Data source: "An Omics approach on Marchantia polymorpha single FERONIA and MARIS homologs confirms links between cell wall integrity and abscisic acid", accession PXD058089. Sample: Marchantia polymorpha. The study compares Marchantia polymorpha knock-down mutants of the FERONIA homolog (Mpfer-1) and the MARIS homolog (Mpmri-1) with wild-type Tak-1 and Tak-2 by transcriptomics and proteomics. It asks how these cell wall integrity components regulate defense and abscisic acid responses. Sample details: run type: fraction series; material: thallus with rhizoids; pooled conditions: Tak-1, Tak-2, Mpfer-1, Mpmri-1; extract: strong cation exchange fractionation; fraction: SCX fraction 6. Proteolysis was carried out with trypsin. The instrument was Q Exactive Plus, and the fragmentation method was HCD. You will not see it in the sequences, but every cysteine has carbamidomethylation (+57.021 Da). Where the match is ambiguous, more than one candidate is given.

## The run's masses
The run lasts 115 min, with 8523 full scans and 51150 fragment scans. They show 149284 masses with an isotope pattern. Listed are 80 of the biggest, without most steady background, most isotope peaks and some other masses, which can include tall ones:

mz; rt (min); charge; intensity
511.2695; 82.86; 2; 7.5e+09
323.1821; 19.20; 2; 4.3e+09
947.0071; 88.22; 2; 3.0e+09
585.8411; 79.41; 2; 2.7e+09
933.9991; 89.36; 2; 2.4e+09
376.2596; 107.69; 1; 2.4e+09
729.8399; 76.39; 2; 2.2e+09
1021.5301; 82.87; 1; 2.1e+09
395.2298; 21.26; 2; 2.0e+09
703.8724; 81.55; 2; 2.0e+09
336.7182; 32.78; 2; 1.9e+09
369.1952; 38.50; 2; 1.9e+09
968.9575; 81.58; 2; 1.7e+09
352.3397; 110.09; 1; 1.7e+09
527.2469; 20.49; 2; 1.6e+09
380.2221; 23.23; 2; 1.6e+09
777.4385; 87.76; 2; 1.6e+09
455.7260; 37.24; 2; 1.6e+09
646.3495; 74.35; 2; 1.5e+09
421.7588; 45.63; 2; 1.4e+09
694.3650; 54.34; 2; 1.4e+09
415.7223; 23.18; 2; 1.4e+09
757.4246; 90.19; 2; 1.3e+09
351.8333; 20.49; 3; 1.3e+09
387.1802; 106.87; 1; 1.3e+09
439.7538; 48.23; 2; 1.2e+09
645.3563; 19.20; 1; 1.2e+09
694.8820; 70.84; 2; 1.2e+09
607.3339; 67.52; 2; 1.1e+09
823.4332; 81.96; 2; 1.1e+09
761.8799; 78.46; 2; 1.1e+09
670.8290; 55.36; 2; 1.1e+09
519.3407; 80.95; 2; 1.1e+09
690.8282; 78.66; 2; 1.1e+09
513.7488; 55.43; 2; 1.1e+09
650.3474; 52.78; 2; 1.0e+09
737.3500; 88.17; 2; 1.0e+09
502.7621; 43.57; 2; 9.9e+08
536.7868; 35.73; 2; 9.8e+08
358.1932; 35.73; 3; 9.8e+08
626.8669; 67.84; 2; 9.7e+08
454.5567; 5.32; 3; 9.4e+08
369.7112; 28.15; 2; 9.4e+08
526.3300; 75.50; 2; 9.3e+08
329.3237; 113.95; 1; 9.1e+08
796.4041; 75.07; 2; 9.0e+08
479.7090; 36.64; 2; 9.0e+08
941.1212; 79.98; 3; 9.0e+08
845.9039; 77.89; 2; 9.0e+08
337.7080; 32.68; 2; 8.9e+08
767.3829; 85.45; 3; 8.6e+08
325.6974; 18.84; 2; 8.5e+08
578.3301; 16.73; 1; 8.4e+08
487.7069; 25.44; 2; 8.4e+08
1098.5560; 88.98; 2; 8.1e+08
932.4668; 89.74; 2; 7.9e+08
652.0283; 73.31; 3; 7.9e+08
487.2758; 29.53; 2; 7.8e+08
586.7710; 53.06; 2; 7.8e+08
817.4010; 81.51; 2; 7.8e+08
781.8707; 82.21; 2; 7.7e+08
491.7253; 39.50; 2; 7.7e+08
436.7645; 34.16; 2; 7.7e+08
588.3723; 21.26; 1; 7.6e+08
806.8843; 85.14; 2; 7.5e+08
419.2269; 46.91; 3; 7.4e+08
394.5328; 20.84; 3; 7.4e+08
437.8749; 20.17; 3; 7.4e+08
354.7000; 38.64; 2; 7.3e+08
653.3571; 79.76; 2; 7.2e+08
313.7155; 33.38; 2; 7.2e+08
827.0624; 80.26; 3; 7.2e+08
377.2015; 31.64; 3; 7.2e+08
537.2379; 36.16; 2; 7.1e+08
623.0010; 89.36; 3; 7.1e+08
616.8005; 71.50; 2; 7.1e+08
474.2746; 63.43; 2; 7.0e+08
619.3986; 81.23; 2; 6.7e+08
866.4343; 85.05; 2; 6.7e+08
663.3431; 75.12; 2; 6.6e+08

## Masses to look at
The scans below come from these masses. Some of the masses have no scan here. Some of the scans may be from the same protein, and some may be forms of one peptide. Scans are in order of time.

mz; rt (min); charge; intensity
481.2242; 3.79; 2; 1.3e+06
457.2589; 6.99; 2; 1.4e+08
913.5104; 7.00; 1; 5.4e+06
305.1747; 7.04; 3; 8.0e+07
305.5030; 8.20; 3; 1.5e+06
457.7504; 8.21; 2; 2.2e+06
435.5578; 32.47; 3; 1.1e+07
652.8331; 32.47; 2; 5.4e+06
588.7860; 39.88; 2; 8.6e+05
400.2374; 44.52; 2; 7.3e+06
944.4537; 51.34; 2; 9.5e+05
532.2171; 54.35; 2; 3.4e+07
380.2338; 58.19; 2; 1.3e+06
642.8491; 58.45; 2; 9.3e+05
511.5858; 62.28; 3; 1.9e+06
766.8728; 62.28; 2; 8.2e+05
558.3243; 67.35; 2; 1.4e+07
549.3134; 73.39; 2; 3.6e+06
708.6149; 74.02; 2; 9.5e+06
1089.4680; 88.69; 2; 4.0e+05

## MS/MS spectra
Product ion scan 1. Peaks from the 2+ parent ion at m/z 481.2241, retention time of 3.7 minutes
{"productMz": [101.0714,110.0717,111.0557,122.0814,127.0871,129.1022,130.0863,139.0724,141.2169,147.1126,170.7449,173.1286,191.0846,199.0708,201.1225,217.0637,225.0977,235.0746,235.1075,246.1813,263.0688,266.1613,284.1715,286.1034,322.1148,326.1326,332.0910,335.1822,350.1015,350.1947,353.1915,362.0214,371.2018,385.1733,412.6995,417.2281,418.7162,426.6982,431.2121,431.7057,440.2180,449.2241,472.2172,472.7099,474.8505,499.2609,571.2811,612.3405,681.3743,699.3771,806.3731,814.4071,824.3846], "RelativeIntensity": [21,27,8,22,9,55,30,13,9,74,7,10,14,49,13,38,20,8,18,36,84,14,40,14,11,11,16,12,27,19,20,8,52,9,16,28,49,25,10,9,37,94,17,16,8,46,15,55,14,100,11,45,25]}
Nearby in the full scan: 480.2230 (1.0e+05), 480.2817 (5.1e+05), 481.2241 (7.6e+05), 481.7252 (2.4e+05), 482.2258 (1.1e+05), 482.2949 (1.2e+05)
Call: M(+15.99)DSLQSHK
Conf.: 0.99
From: Malic enzyme (Mp_3g23500, A0AAF6B403)
Labelled peaks: 699.3771 is y6; 449.2241 is parent-CH4SO++; 263.0688 is b2; 147.1126 is y1; 129.1022 is y1-H2O; 612.3405 is y5; 371.2018 is y3; 199.0708 is b2-CH4SO; 499.2609 is y4; 814.4071 is y7; 284.1715 is y2; 130.0863 is y1-NH3; 110.0717 is imm(H); 350.1015 is b3; 101.0714 is imm(Q); 225.0977 is internal SH; 353.1915 is y3-H2O; 350.1947 is y6++; 472.2172 is parent-H2O++; 332.0910 is b3-H2O; 472.7099 is parent-NH3++; 266.1613 is y2-H2O; 286.1034 is b3-CH4SO; 201.1225 is internal SL; 173.1286 is internal SL-CO; 235.0746 is a2

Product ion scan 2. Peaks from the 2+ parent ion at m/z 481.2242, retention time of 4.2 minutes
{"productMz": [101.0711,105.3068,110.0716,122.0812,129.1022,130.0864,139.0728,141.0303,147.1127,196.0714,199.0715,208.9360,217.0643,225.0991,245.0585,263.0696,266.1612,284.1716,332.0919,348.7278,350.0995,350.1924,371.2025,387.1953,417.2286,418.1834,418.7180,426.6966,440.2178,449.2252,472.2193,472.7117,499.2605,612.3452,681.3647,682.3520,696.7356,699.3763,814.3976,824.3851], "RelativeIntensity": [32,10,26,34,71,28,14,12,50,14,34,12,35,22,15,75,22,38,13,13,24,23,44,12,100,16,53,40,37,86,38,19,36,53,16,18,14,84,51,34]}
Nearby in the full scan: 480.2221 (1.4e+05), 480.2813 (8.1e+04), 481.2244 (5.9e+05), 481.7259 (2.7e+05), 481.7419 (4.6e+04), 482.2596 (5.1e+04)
Same precursor as scan 1. Shared peaks include that scan's y1, y2, y3, y4, y5, y6, y6++ and y7.
Call: M(+15.99)DSLQSHK
Conf.: 0.99
From: Malic enzyme (Mp_3g23500, A0AAF6B403)
Labelled peaks: 449.2252 is parent-CH4SO++; 699.3763 is y6; 263.0696 is b2; 129.1022 is y1-H2O; 612.3452 is y5; 814.3976 is y7; 147.1127 is y1; 371.2025 is y3; 472.2193 is parent-H2O++; 284.1716 is y2; 499.2605 is y4; 199.0715 is b2-CH4SO; 101.0711 is imm(Q); 130.0864 is y1-NH3; 110.0716 is imm(H); 350.0995 is b3; 350.1924 is y6++; 266.1612 is y2-H2O; 225.0991 is internal SH; 472.7117 is parent-NH3++; 682.3520 is y6-NH3; 681.3647 is y6-H2O; 245.0585 is b2-H2O; 332.0919 is b3-H2O

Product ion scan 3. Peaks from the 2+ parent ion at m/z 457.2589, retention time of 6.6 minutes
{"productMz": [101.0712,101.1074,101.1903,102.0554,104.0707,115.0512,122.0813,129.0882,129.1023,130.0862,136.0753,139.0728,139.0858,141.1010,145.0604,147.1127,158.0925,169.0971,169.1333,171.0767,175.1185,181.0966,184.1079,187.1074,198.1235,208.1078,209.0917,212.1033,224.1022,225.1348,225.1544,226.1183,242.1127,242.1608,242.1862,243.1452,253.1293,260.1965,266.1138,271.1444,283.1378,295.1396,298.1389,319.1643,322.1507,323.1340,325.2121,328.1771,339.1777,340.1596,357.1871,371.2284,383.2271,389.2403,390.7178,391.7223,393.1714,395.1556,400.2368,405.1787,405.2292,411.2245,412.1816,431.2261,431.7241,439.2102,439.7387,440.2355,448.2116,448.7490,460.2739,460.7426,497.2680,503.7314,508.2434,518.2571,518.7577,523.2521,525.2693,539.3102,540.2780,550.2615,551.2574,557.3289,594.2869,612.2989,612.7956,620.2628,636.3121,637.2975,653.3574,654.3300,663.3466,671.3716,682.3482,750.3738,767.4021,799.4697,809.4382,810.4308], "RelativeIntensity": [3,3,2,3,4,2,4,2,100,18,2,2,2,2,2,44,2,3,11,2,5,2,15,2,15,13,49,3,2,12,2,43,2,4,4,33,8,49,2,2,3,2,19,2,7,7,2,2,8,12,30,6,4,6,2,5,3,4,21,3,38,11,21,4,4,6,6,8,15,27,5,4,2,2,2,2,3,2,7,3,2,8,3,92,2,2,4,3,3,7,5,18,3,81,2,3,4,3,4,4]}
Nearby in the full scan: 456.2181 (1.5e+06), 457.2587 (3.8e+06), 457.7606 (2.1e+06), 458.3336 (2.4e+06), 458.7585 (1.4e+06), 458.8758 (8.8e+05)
Call: NKNPAEIK
Conf.: 0.99
From: Photosystem I reaction center subunit II, chloroplastic (AXG93_3017s1420, A0A176WIF1)
Labelled peaks: 129.1023 is y1-H2O; 557.3289 is y5; 671.3716 is y6; 260.1965 is y2; 147.1127 is y1; 226.1183 is b2-NH3; 243.1452 is b2; 357.1871 is b3; 448.7490 is parent-NH3++; 412.1816 is internal NPAE; 400.2368 is y7++; 298.1389 is internal PAE; 130.0862 is y1-NH3; 184.1079 is internal NP-CO; 340.1596 is b3-NH3; 225.1348 is b2-H2O; 411.2245 is internal PAEI; 339.1777 is b3-H2O; 637.2975 is b6-NH3; 371.2284 is y3-H2O; 389.2403 is y3; 460.2739 is y4; 653.3574 is y6-H2O; 391.7223 is y7-NH3++; 767.4021 is b7; 242.1862 is y2-H2O; 799.4697 is y7; 283.1378 is internal NPA; 102.0554 is imm(E); 750.3738 is b7-NH3; 169.0971 is internal PA; 636.3121 is b6-H2O; 101.1074 is imm(K); 212.1033 is internal NP; 141.1010 is internal PA-CO

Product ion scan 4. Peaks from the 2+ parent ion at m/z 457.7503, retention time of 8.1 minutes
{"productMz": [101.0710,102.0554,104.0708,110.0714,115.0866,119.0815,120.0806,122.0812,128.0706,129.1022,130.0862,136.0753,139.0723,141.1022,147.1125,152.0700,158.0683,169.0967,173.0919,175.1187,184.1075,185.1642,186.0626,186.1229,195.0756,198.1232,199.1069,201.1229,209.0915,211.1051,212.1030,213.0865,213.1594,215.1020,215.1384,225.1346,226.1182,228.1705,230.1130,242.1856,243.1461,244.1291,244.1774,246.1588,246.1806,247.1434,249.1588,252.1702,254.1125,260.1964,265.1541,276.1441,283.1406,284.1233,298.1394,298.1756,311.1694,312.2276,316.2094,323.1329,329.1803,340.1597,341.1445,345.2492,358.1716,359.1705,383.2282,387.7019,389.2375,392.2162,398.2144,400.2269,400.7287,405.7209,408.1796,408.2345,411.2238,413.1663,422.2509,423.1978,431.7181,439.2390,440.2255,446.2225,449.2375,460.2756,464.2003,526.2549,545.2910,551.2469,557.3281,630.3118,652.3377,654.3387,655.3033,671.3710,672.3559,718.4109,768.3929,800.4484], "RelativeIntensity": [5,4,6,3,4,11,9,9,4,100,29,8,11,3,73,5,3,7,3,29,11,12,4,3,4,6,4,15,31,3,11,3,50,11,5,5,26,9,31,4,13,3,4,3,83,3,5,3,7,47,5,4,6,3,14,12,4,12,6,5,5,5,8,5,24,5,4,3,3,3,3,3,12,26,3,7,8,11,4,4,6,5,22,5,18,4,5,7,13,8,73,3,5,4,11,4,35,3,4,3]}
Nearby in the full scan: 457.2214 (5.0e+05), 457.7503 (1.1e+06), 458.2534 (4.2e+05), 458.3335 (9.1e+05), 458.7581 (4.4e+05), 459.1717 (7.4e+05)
Compared with scan 3, the neutral mass is about 0.98 Da heavier. The peaks in common include scan 3's b2, y1, y2, y3, y4 and y5. Shifted by that mass, divided by the ion's charge: scan 3's b3 to 358.1716, b7 to 768.3929, y6 to 672.3559, y7 to 800.4484, y7++ to 400.7287.
Call: NKN(+0.98)PAEIK
Conf.: 0.99
From: Photosystem I reaction center subunit II, chloroplastic (AXG93_3017s1420, A0A176WIF1)
Labelled peaks: 129.1022 is y1-H2O; 147.1125 is y1; 557.3281 is y5; 260.1964 is y2; 672.3559 is y6; 130.0862 is y1-NH3; 226.1182 is b2-NH3; 358.1716 is b3; 449.2375 is parent-NH3++; 298.1394 is internal PAE; 243.1461 is b2; 400.7287 is y7++; 655.3033 is b6; 413.1663 is internal N(+0.98)PAE; 411.2238 is internal PAEI; 341.1445 is b3-NH3; 340.1597 is b3-H2O; 225.1346 is b2-H2O; 654.3387 is y6-H2O; 768.3929 is b7; 102.0554 is imm(E); 242.1856 is y2-H2O; 460.2756 is y4; 800.4484 is y7; 389.2375 is y3; 284.1233 is internal N(+0.98)PA; 392.2162 is y7-NH3++

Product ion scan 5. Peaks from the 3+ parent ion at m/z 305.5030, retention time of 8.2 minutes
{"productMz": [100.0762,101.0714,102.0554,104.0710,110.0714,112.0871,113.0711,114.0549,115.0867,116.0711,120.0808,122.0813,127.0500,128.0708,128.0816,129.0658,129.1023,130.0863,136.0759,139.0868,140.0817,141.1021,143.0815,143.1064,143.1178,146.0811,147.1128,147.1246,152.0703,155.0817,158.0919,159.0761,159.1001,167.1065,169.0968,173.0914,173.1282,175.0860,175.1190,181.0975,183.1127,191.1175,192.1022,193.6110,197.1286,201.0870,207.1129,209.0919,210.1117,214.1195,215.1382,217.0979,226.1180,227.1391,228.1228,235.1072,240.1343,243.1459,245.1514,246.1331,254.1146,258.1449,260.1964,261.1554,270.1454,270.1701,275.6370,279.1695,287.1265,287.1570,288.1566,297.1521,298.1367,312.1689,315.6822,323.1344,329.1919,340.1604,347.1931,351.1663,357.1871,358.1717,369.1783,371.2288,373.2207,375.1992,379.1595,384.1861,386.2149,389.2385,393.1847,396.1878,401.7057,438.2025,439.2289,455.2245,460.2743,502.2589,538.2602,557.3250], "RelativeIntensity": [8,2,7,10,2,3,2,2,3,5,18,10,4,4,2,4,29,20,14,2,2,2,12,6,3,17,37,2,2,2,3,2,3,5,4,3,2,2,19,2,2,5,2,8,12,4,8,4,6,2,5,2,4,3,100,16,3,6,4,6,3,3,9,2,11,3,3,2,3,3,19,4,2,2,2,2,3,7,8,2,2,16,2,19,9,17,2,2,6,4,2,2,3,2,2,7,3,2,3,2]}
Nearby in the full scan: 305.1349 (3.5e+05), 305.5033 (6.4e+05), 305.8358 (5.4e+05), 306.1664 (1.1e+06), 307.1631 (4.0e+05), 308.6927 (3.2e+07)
The same neutral mass as scan 4, in a different charge state and at about the same time. Recurring here: scan 4's b2, b3, y1, y2, y3, y4 and y5.
Call: NKN(+0.98)PAEIK
Conf.: 0.90
Alternative assignments: N(+0.98)KNPAEIK (0.10)
Positional isomers that this scan does not fully resolve.
From: Photosystem I reaction center subunit II, chloroplastic (AXG93_3017s1420, A0A176WIF1)
Labelled peaks for the leading candidate: 147.1128 is y1; 129.1023 is y1-H2O; 130.0863 is y1-NH3; 371.2288 is y3-H2O; 358.1717 is b3; 260.1964 is y2; 340.1604 is b3-H2O; 102.0554 is imm(E); 455.2245 is b4; 243.1459 is b2; 226.1180 is b2-NH3; 389.2385 is y3; 460.2743 is y4; 557.3250 is y5; 298.1367 is internal PAE; 438.2025 is b4-NH3; 113.0711 is b2-H2O++; 279.1695 is y5++

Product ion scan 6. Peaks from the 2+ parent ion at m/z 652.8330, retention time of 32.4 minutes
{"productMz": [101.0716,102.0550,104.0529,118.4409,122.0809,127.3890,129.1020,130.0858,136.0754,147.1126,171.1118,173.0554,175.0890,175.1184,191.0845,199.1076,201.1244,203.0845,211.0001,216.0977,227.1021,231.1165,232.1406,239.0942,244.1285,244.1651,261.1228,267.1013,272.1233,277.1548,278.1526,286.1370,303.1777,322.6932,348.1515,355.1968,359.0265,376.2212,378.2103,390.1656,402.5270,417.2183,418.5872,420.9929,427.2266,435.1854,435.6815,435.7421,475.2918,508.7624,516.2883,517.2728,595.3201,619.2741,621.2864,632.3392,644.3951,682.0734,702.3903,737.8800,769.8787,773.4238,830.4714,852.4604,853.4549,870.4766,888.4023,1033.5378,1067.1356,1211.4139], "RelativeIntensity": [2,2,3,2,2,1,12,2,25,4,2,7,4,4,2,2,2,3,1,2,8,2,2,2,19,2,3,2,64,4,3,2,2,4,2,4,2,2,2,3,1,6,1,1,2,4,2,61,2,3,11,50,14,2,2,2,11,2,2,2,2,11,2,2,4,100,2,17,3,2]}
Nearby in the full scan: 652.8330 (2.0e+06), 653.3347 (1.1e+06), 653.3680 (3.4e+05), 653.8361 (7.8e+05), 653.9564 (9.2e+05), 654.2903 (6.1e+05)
Call: DGVYPEKVNAGR
Conf.: 0.99
From: Photosystem I reaction center subunit II, chloroplastic (AXG93_3017s1420, A0A176WIF1)
Labelled peaks: 870.4766 is y8; 272.1233 is b3; 435.7421 is y8++; 517.2728 is y9++; 136.0754 is imm(Y); 244.1285 is a3; 1033.5378 is y9; 595.3201 is y11++; 773.4238 is y7; 516.2883 is y5; 227.1021 is internal PE; 173.0554 is b2; 417.2183 is y4; 355.1968 is internal PEK; 175.1184 is y1; 853.4549 is y8-NH3; 435.1854 is b4; 322.6932 is y6++; 390.1656 is internal YPE; 261.1228 is internal YP; 508.7624 is y9-NH3++; 232.1406 is y2; 303.1777 is y3; 102.0550 is imm(E); 199.1076 is internal PE-CO; 852.4604 is y8-H2O; 427.2266 is y8-NH3++; 378.2103 is y7-H2O++

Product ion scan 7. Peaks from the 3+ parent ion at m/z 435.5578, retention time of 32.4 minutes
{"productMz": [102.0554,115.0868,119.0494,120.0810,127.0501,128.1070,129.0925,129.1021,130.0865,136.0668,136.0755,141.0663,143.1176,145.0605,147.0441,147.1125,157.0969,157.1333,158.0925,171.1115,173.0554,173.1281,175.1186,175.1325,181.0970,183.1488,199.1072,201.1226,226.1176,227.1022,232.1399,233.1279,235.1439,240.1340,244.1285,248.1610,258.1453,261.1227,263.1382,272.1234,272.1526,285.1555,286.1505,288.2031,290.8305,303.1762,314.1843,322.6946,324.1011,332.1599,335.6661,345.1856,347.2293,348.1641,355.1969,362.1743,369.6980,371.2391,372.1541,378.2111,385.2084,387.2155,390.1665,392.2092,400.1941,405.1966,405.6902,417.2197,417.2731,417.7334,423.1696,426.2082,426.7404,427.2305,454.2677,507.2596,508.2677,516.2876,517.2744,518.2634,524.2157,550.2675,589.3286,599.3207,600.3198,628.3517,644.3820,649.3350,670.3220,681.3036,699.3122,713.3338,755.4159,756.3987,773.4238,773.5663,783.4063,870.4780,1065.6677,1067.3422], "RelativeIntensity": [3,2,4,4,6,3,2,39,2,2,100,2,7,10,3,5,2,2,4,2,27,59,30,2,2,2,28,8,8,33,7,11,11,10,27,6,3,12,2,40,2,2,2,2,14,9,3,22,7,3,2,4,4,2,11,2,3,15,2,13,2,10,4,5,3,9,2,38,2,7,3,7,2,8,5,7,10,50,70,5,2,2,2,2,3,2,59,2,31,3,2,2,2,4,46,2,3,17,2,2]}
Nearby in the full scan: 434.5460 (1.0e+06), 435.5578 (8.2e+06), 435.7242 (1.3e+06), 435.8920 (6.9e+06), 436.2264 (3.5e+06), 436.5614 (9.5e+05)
The same neutral mass as scan 6, in a different charge state and at about the same time. The peaks in common include scan 6's y2, y3, y4, y5, y6++, y7, y8 and y9++.
Call: DGVYPEKVNAGR
Conf.: 0.99
From: Photosystem I reaction center subunit II, chloroplastic (AXG93_3017s1420, A0A176WIF1)
Labelled peaks: 136.0755 is imm(Y); 517.2744 is y9++; 644.3820 is y6; 516.2876 is y5; 773.4238 is y7; 272.1234 is b3; 129.1021 is internal GV-CO; 417.2197 is y4; 227.1022 is internal PE; 175.1186 is y1; 199.1072 is internal PE-CO; 173.0554 is b2; 244.1285 is a3; 322.6946 is y6++; 870.4780 is y8; 378.2111 is y7-H2O++; 261.1227 is internal YP; 235.1439 is internal VY-CO; 233.1279 is internal YP-CO; 355.1969 is internal PEK; 240.1340 is internal EK-H2O; 387.2155 is y7++; 145.0605 is a2; 508.2677 is y9-H2O++; 303.1762 is y3; 427.2305 is y8-NH3++; 232.1399 is y2; 518.2634 is internal YPEK; 454.2677 is internal PEKV; 390.1665 is internal YPE; 345.1856 is y9+++; 756.3987 is y7-NH3; 158.0925 is y1-NH3; 400.1941 is y4-NH3; 314.1843 is y6-NH3++; 102.0554 is imm(E); 258.1453 is internal EK; 755.4159 is y7-H2O; 286.1505 is y3-NH3; 285.1555 is internal VNA; 263.1382 is internal VY; 426.7404 is y8-H2O++; 372.1541 is internal YPE-H2O; 157.0969 is internal GV

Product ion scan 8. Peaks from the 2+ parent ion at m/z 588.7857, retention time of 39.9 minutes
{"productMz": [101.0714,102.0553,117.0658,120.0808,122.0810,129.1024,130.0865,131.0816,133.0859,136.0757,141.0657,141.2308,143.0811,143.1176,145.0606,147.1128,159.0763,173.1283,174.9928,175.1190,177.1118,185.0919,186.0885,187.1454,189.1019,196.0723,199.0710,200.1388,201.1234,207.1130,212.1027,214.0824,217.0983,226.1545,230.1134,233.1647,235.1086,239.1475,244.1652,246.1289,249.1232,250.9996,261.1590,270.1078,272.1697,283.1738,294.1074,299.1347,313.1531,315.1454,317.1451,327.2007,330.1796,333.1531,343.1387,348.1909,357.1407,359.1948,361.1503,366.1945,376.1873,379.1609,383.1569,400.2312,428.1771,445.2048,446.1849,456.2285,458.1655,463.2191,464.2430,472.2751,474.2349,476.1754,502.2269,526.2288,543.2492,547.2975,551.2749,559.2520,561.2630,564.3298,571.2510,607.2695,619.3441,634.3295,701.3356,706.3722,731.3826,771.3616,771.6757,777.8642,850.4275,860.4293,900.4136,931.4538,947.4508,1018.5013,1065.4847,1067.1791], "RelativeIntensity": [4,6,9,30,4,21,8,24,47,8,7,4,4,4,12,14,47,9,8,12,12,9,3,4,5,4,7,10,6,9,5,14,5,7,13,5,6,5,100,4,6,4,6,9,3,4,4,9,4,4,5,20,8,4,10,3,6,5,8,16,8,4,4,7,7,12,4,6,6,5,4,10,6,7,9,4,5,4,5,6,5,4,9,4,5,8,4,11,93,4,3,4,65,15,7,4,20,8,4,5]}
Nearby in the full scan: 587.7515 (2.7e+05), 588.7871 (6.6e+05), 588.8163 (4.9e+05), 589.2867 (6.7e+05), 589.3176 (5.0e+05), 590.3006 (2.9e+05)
Call: SAASEPSFGPAR
Conf.: 0.99
From: C2H2-type domain-containing protein (Mp_7g11940, A0AAF6BYL3)
Labelled peaks: 731.3826 is y7; 159.0763 is b2; 120.0808 is imm(F); 131.0816 is a2; 947.4508 is y9; 366.1945 is y7++; 860.4293 is y8; 230.1134 is b3; 175.1190 is y1; 299.1347 is b4-H2O; 1018.5013 is y10; 634.3295 is y6; 400.2312 is y4; 141.0657 is b2-H2O; 428.1771 is b5-H2O; 474.2349 is y9++; 102.0553 is imm(E); 317.1451 is b4; 212.1027 is b3-H2O; 547.2975 is y5; 446.1849 is b5

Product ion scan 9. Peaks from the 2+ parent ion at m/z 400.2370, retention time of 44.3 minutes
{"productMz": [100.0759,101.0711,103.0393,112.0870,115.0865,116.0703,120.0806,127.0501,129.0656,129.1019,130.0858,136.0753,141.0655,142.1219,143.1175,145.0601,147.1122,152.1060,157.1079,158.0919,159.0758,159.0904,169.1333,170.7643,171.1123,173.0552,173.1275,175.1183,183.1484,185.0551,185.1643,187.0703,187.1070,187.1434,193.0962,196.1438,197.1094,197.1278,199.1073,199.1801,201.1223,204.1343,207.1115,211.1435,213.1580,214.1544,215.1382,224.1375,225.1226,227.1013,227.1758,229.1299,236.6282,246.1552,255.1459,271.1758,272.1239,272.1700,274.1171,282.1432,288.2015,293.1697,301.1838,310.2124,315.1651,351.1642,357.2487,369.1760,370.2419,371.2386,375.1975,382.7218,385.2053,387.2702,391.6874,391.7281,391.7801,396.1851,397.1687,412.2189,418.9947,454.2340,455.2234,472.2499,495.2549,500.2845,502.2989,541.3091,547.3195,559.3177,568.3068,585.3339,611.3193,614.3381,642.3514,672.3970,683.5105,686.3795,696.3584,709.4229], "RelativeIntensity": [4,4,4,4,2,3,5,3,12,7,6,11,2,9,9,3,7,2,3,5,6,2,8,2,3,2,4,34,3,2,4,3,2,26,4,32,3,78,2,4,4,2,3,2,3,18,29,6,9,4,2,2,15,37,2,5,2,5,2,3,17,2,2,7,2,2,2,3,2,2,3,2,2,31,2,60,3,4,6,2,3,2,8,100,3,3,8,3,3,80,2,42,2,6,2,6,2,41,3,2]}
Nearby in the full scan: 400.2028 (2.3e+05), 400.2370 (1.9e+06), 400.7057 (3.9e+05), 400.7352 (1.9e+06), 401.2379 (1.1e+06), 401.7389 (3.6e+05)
Call: ITIPEAR
Conf.: 0.99
From: Malic enzyme (Mp_3g23500, A0AAF6B403)
Labelled peaks: 472.2499 is y4; 197.1278 is b2-H2O; 585.3339 is y5; 686.3795 is y6; 246.1552 is y2; 175.1183 is y1; 215.1382 is b2; 187.1434 is a2; 236.6282 is y4++; 455.2234 is y4-NH3; 310.2124 is b3-H2O; 158.0919 is y1-NH3; 227.1013 is internal PE; 112.0870 is imm(R-NH3); 183.1484 is internal IP-CO; 375.1975 is y3; 157.1079 is y1-H2O; 293.1697 is y5++; 211.1435 is internal IP; 229.1299 is y2-NH3; 454.2340 is y4-H2O; 568.3068 is y5-NH3; 199.1073 is internal PE-CO

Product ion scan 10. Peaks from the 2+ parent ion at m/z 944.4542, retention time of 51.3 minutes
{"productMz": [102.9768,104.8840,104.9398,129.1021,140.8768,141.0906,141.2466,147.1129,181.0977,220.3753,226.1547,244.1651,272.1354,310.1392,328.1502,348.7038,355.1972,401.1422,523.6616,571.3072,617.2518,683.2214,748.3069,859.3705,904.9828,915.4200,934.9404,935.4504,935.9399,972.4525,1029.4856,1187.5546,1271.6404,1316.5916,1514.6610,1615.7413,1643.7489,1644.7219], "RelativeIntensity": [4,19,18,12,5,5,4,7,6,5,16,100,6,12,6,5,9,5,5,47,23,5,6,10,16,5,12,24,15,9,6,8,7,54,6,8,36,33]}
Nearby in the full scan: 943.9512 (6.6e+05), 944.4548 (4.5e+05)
Call: RDTEDIELGSAEPTEPK via the M+1 peak
Conf.: 0.99
From: Uncharacterized protein (AXG93_3049s1000, A0A176VI04)
Labelled peaks: 244.1651 is y2; 1316.5916 is b12; 571.3072 is y5; 1643.7489 is b15; 935.4504 is parent-NH3++; 617.2518 is b5; 226.1547 is y2-H2O; 934.9404 is parent-H2O++; 129.1021 is y1-H2O; 310.1392 is internal EPT-H2O; 859.3705 is b7; 972.4525 is b8; 355.1972 is y3-H2O; 1187.5546 is b11; 1615.7413 is a15; 147.1129 is y1; 272.1354 is b2; 1029.4856 is b9; 328.1502 is internal EPT

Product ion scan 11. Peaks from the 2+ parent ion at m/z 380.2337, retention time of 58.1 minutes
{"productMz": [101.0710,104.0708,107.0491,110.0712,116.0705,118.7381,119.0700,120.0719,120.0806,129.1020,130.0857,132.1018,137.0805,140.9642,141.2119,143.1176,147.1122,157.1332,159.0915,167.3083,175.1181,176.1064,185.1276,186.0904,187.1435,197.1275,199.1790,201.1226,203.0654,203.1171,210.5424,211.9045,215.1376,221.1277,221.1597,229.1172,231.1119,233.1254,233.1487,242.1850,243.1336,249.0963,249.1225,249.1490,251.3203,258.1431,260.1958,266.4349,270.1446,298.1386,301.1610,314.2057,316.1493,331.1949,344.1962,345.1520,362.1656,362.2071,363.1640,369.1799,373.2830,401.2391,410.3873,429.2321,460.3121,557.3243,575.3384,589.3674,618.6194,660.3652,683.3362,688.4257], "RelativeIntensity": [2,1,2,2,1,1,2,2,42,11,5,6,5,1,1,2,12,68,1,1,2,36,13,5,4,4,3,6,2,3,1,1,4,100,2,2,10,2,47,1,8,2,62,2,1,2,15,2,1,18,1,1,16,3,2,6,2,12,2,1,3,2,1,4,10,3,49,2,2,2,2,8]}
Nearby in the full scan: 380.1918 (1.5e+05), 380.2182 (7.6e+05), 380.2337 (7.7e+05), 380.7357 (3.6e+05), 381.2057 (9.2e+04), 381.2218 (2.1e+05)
Call: ALDSLLK
Conf.: 0.85
Alternative assignments: AIDSLLK (0.15)
Leucine and isoleucine cannot be told apart here.
From: Smr domain-containing protein (AXG93_3105s1340, A0A176WLV3)
Labelled peaks for the leading candidate: 157.1332 is a2; 575.3384 is y5; 298.1386 is internal LDS-H2O; 316.1493 is internal LDS; 260.1958 is y2; 185.1276 is b2; 147.1122 is y1; 129.1020 is y1-H2O; 460.3121 is y4; 688.4257 is y6; 130.0857 is y1-NH3; 429.2321 is internal LDSL; 557.3243 is y5-H2O; 373.2830 is y3; 242.1850 is y2-H2O; 314.2057 is internal SLL; 369.1799 is b4-H2O

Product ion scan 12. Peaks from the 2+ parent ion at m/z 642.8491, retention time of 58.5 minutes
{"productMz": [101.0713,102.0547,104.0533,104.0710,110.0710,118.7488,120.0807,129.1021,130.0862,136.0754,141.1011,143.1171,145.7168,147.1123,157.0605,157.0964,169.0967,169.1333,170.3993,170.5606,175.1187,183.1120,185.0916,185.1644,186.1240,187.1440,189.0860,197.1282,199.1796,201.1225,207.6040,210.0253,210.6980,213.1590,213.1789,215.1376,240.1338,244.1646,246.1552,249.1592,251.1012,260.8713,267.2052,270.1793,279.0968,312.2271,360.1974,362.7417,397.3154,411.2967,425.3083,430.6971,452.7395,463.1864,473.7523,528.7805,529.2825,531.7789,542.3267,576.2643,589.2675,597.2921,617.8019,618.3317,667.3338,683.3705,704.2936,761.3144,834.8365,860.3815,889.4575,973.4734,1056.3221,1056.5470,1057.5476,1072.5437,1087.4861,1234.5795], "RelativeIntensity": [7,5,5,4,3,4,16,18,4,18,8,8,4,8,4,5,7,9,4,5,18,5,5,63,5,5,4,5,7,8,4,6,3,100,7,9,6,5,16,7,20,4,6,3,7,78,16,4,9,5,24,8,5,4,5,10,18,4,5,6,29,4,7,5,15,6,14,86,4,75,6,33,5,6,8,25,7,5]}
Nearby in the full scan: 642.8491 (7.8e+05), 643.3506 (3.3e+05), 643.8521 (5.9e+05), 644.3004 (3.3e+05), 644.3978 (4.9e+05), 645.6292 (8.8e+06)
Call: LVVIVGDGGDGAGR
Conf.: 0.99
From: Uncharacterized protein (AXG93_3049s1000, A0A176VI04)
Labelled peaks: 213.1590 is b2; 761.3144 is y9; 312.2271 is b3; 860.3815 is y10; 185.1644 is a2; 973.4734 is y11; 589.2675 is y7; 1072.5437 is y12; 425.3083 is b4; 129.1021 is internal VG-CO; 175.1187 is y1; 360.1974 is y4; 704.2936 is y8; 397.3154 is a4; 430.6971 is y10++; 157.0964 is internal VG; 411.2967 is internal VVIV; 270.1793 is internal IVG

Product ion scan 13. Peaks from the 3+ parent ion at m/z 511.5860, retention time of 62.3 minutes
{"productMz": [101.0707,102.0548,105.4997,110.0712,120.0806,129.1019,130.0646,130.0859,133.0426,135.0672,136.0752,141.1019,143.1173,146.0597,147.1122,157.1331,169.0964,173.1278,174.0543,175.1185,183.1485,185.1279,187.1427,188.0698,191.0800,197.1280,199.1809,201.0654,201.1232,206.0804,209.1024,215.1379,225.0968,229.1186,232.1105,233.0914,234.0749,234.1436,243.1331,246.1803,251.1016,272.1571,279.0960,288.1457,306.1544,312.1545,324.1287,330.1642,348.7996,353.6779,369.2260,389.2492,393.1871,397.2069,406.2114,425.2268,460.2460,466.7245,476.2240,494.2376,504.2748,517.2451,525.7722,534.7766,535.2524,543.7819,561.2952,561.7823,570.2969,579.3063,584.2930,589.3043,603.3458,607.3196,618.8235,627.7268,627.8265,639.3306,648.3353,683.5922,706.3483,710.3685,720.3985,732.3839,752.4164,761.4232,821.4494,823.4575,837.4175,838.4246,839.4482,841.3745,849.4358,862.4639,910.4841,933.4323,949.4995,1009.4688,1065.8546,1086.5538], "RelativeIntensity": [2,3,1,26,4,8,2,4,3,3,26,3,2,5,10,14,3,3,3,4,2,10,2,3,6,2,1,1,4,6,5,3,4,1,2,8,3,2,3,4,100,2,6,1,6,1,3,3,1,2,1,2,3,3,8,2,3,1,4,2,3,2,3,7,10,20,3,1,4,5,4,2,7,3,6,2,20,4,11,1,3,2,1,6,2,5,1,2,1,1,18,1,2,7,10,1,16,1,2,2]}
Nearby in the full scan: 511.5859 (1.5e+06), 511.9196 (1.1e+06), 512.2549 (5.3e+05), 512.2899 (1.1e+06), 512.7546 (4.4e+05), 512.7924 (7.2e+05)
Call: DYPAHSTLLECVK
Conf.: 0.99
From: Malic enzyme (Mp_3g23500, A0AAF6B403)
Labelled peaks: 251.1016 is a2; 136.0752 is imm(Y); 110.0712 is imm(H); 543.7819 is y9++; 627.8265 is y11++; 949.4995 is y8; 648.3353 is y5; 535.2524 is y4; 147.1122 is y1; 129.1019 is y1-H2O; 406.2114 is y3; 862.4639 is y7; 534.7766 is y9-H2O++; 618.8235 is y11-H2O++; 306.1544 is internal PAH; 279.0960 is b2; 209.1024 is internal AH; 579.3063 is y10++; 761.4232 is y6; 130.0859 is y1-NH3; 246.1803 is y2; 225.0968 is internal HS; 570.2969 is y10-H2O++; 102.0548 is imm(E); 169.0964 is internal PA; 141.1019 is internal PA-CO; 607.3196 is internal PAHSTL; 133.0426 is imm(C(cam)); 243.1331 is internal LE; 393.1871 is internal PAHS; 215.1379 is internal TL; 1086.5538 is y9; 494.2376 is internal PAHST; 197.1280 is internal TL-H2O; 517.2451 is y4-H2O; 187.1427 is internal TL-CO

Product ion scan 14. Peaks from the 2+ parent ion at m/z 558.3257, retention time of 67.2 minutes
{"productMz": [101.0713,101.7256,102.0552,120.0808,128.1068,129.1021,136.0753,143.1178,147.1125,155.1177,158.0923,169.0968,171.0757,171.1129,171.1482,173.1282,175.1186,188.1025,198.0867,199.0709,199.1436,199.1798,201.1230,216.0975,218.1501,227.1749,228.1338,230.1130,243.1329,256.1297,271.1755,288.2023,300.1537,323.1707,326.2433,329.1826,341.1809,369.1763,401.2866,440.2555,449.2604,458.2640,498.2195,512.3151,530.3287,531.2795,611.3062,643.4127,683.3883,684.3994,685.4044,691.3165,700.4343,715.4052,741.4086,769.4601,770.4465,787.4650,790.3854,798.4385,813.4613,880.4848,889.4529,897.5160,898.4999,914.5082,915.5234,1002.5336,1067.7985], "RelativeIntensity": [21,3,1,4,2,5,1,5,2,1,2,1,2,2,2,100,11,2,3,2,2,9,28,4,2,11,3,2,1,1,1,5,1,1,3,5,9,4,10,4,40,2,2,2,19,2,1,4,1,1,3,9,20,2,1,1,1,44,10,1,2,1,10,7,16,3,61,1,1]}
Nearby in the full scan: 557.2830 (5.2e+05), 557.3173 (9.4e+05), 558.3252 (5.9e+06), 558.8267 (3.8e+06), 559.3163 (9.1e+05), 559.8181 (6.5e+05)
Call: TVQSGIELLR
Conf.: 0.99
From: Malic enzyme (Mp_3g23500, A0AAF6B403)
Labelled peaks: 173.1282 is a2; 915.5234 is y8; 787.4650 is y7; 449.2604 is y8-H2O++; 201.1230 is b2; 101.0713 is imm(Q); 700.4343 is y6; 530.3287 is y4; 898.4999 is y8-NH3; 175.1186 is y1; 227.1749 is internal LL; 401.2866 is y3; 199.1798 is internal LL-CO; 897.5160 is y8-H2O; 288.2023 is y2; 143.1178 is internal GI-CO; 329.1826 is b3; 216.0975 is internal QS; 643.4127 is y5; 198.0867 is internal QS-H2O; 228.1338 is internal VQ; 458.2640 is y8++; 188.1025 is internal QS-CO; 512.3151 is y4-H2O; 171.1129 is internal GI; 158.0923 is y1-NH3; 769.4601 is y7-H2O; 102.0552 is imm(E); 243.1329 is internal IE; 770.4465 is y7-NH3; 300.1537 is internal GIE; 271.1755 is y2-NH3

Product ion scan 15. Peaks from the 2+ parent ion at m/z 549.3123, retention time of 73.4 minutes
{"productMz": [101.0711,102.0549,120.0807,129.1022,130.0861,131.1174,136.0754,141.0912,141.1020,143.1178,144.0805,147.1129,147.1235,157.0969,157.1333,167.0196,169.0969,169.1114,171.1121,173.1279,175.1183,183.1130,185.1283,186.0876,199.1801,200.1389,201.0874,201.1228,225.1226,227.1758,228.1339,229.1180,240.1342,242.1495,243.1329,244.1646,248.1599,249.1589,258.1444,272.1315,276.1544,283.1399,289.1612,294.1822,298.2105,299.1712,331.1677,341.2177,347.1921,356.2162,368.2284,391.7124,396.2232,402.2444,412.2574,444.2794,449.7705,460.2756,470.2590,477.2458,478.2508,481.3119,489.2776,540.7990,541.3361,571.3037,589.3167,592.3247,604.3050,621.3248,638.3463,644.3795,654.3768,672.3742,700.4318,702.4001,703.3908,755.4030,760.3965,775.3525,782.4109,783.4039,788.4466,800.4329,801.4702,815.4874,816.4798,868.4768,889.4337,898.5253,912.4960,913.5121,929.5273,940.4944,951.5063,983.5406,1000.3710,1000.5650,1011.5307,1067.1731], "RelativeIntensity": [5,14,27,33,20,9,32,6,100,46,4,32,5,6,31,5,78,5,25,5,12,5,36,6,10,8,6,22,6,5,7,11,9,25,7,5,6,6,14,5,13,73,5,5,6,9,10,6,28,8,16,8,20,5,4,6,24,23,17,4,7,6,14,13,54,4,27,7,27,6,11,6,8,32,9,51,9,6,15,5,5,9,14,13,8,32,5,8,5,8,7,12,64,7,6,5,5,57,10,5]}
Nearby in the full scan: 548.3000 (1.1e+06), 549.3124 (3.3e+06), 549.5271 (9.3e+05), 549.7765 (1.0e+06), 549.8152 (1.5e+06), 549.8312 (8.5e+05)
Call: PANLLEIAEK
Conf.: 0.99
From: Malic enzyme (Mp_3g23500, A0AAF6B403)
Labelled peaks: 141.1020 is a2; 169.0969 is b2; 283.1399 is b3; 929.5273 is y8; 1000.5650 is y9; 702.4001 is y6; 185.1283 is internal IA; 129.1022 is y1-H2O; 815.4874 is y7; 147.1129 is y1; 157.1333 is internal IA-CO; 347.1921 is y3; 589.3167 is y5; 460.2756 is y4; 396.2232 is b4; 130.0861 is y1-NH3; 470.2590 is internal NLLE; 368.2284 is a4; 102.0549 is imm(E); 258.1444 is y2-H2O; 276.1544 is y2; 540.7990 is parent-NH3++; 638.3463 is b6; 199.1801 is internal LL-CO; 299.1712 is internal ANL; 200.1389 is internal NL-CO; 356.2162 is internal LLE; 243.1329 is internal LE; 912.4960 is y8-NH3; 228.1339 is internal NL; 341.2177 is internal NLL; 951.5063 is b9; 621.3248 is b6-NH3; 186.0876 is internal AN; 201.0874 is internal AE; 225.1226 is internal LE-H2O; 983.5406 is y9-NH3; 227.1758 is internal LL; 412.2574 is internal ANLL; 571.3037 is y5-H2O

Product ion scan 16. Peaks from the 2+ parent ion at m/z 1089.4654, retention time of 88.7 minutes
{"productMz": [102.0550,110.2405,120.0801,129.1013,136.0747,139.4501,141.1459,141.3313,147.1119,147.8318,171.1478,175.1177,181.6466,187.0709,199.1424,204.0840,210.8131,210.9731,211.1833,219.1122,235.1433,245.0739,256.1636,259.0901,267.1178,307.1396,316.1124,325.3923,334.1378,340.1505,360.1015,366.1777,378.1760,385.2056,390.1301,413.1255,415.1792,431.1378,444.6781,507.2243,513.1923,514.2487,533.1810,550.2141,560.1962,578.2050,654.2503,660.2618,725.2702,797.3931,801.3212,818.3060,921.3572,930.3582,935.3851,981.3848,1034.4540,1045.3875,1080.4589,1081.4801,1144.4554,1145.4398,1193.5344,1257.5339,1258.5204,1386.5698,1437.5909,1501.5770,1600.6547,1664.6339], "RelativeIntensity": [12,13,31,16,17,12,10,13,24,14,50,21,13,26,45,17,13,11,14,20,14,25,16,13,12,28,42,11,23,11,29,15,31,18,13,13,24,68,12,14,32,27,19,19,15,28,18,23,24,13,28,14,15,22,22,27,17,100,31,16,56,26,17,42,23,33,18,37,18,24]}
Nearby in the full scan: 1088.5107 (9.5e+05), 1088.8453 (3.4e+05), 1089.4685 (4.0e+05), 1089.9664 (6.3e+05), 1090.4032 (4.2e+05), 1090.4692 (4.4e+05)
Call: VVGEEYDELVDEFM(+15.99)EACK
Conf.: 0.99
From: Malic enzyme (Mp_3g23500, A0AAF6B403)
Labelled peaks: 1045.3875 is y8; 1144.4554 is y9; 171.1478 is a2; 199.1424 is b2; 1257.5339 is y10; 316.1124 is internal GEE; 1501.5770 is y12; 1386.5698 is y11; 1080.4589 is parent-H2O++; 378.1760 is y3; 120.0801 is imm(F); 307.1396 is y2; 801.3212 is y6; 514.2487 is b5; 981.3848 is y16-H2O++; 187.0709 is internal GE; 245.0739 is internal DE; 415.1792 is internal VGEE; 147.1119 is y1; 930.3582 is y7; 385.2056 is b4; 654.2503 is y5; 1034.4540 is b9; 1193.5344 is y10-CH4SO; 136.0747 is imm(Y); 129.1013 is y1-H2O; 256.1636 is b3; 507.2243 is y4; 259.0901 is internal EE; 102.0550 is imm(E)

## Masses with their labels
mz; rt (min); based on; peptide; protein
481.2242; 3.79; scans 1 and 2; M(+15.99)DSLQSHK; Malic enzyme (A0AAF6B403)
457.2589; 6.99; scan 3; NKNPAEIK; Photosystem I reaction center subunit II, chloroplastic (A0A176WIF1)
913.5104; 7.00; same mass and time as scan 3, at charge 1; NKNPAEIK; Photosystem I reaction center subunit II, chloroplastic (A0A176WIF1)
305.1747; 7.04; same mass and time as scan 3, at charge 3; NKNPAEIK; Photosystem I reaction center subunit II, chloroplastic (A0A176WIF1)
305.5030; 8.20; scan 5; NKN(+0.98)PAEIK (site uncertain); Photosystem I reaction center subunit II, chloroplastic (A0A176WIF1)
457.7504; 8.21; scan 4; NKN(+0.98)PAEIK; Photosystem I reaction center subunit II, chloroplastic (A0A176WIF1)
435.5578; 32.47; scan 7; DGVYPEKVNAGR; Photosystem I reaction center subunit II, chloroplastic (A0A176WIF1)
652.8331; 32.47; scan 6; DGVYPEKVNAGR; Photosystem I reaction center subunit II, chloroplastic (A0A176WIF1)
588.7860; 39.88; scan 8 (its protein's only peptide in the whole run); SAASEPSFGPAR; C2H2-type domain-containing protein (A0AAF6BYL3) (rests on one peptide)
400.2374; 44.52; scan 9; ITIPEAR; Malic enzyme (A0AAF6B403)
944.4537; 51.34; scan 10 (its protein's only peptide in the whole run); RDTEDIELGSAEPTEPK via the M+1 peak; Uncharacterized protein (A0A176VI04) (rests on one peptide)
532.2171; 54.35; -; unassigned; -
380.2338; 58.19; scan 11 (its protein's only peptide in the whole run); ALDSLLK; Smr domain-containing protein (A0A176WLV3) (rests on one peptide)
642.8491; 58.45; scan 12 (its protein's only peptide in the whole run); LVVIVGDGGDGAGR; Uncharacterized protein (A0A176VI04) (rests on one peptide)
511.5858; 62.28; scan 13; DYPAHSTLLECVK; Malic enzyme (A0AAF6B403)
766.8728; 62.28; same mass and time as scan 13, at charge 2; DYPAHSTLLECVK; Malic enzyme (A0AAF6B403)
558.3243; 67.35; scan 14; TVQSGIELLR; Malic enzyme (A0AAF6B403)
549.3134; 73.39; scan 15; PANLLEIAEK; Malic enzyme (A0AAF6B403)
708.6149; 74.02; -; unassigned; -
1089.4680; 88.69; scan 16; VVGEEYDELVDEFM(+15.99)EACK; Malic enzyme (A0AAF6B403)

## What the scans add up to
- Scans 1, 2, 9, 13, 14, 15 and 16: 6 peptides of Malic enzyme (Mp_3g23500, A0AAF6B403). These scans cover residues 68-77, 273-290, 380-386, 403-410, 416-428 and 591-600 of its 611 residues.
- Scans 3, 4, 5, 6 and 7: 2 peptides of Photosystem I reaction center subunit II, chloroplastic (AXG93_3017s1420, A0A176WIF1). These scans cover residues 175-186 and 199-206 of its 226 residues.
- Scans 10 and 12: 2 peptides of Uncharacterized protein (AXG93_3049s1000, A0A176VI04). These scans cover residues 17-33 and 199-212 of its 276 residues.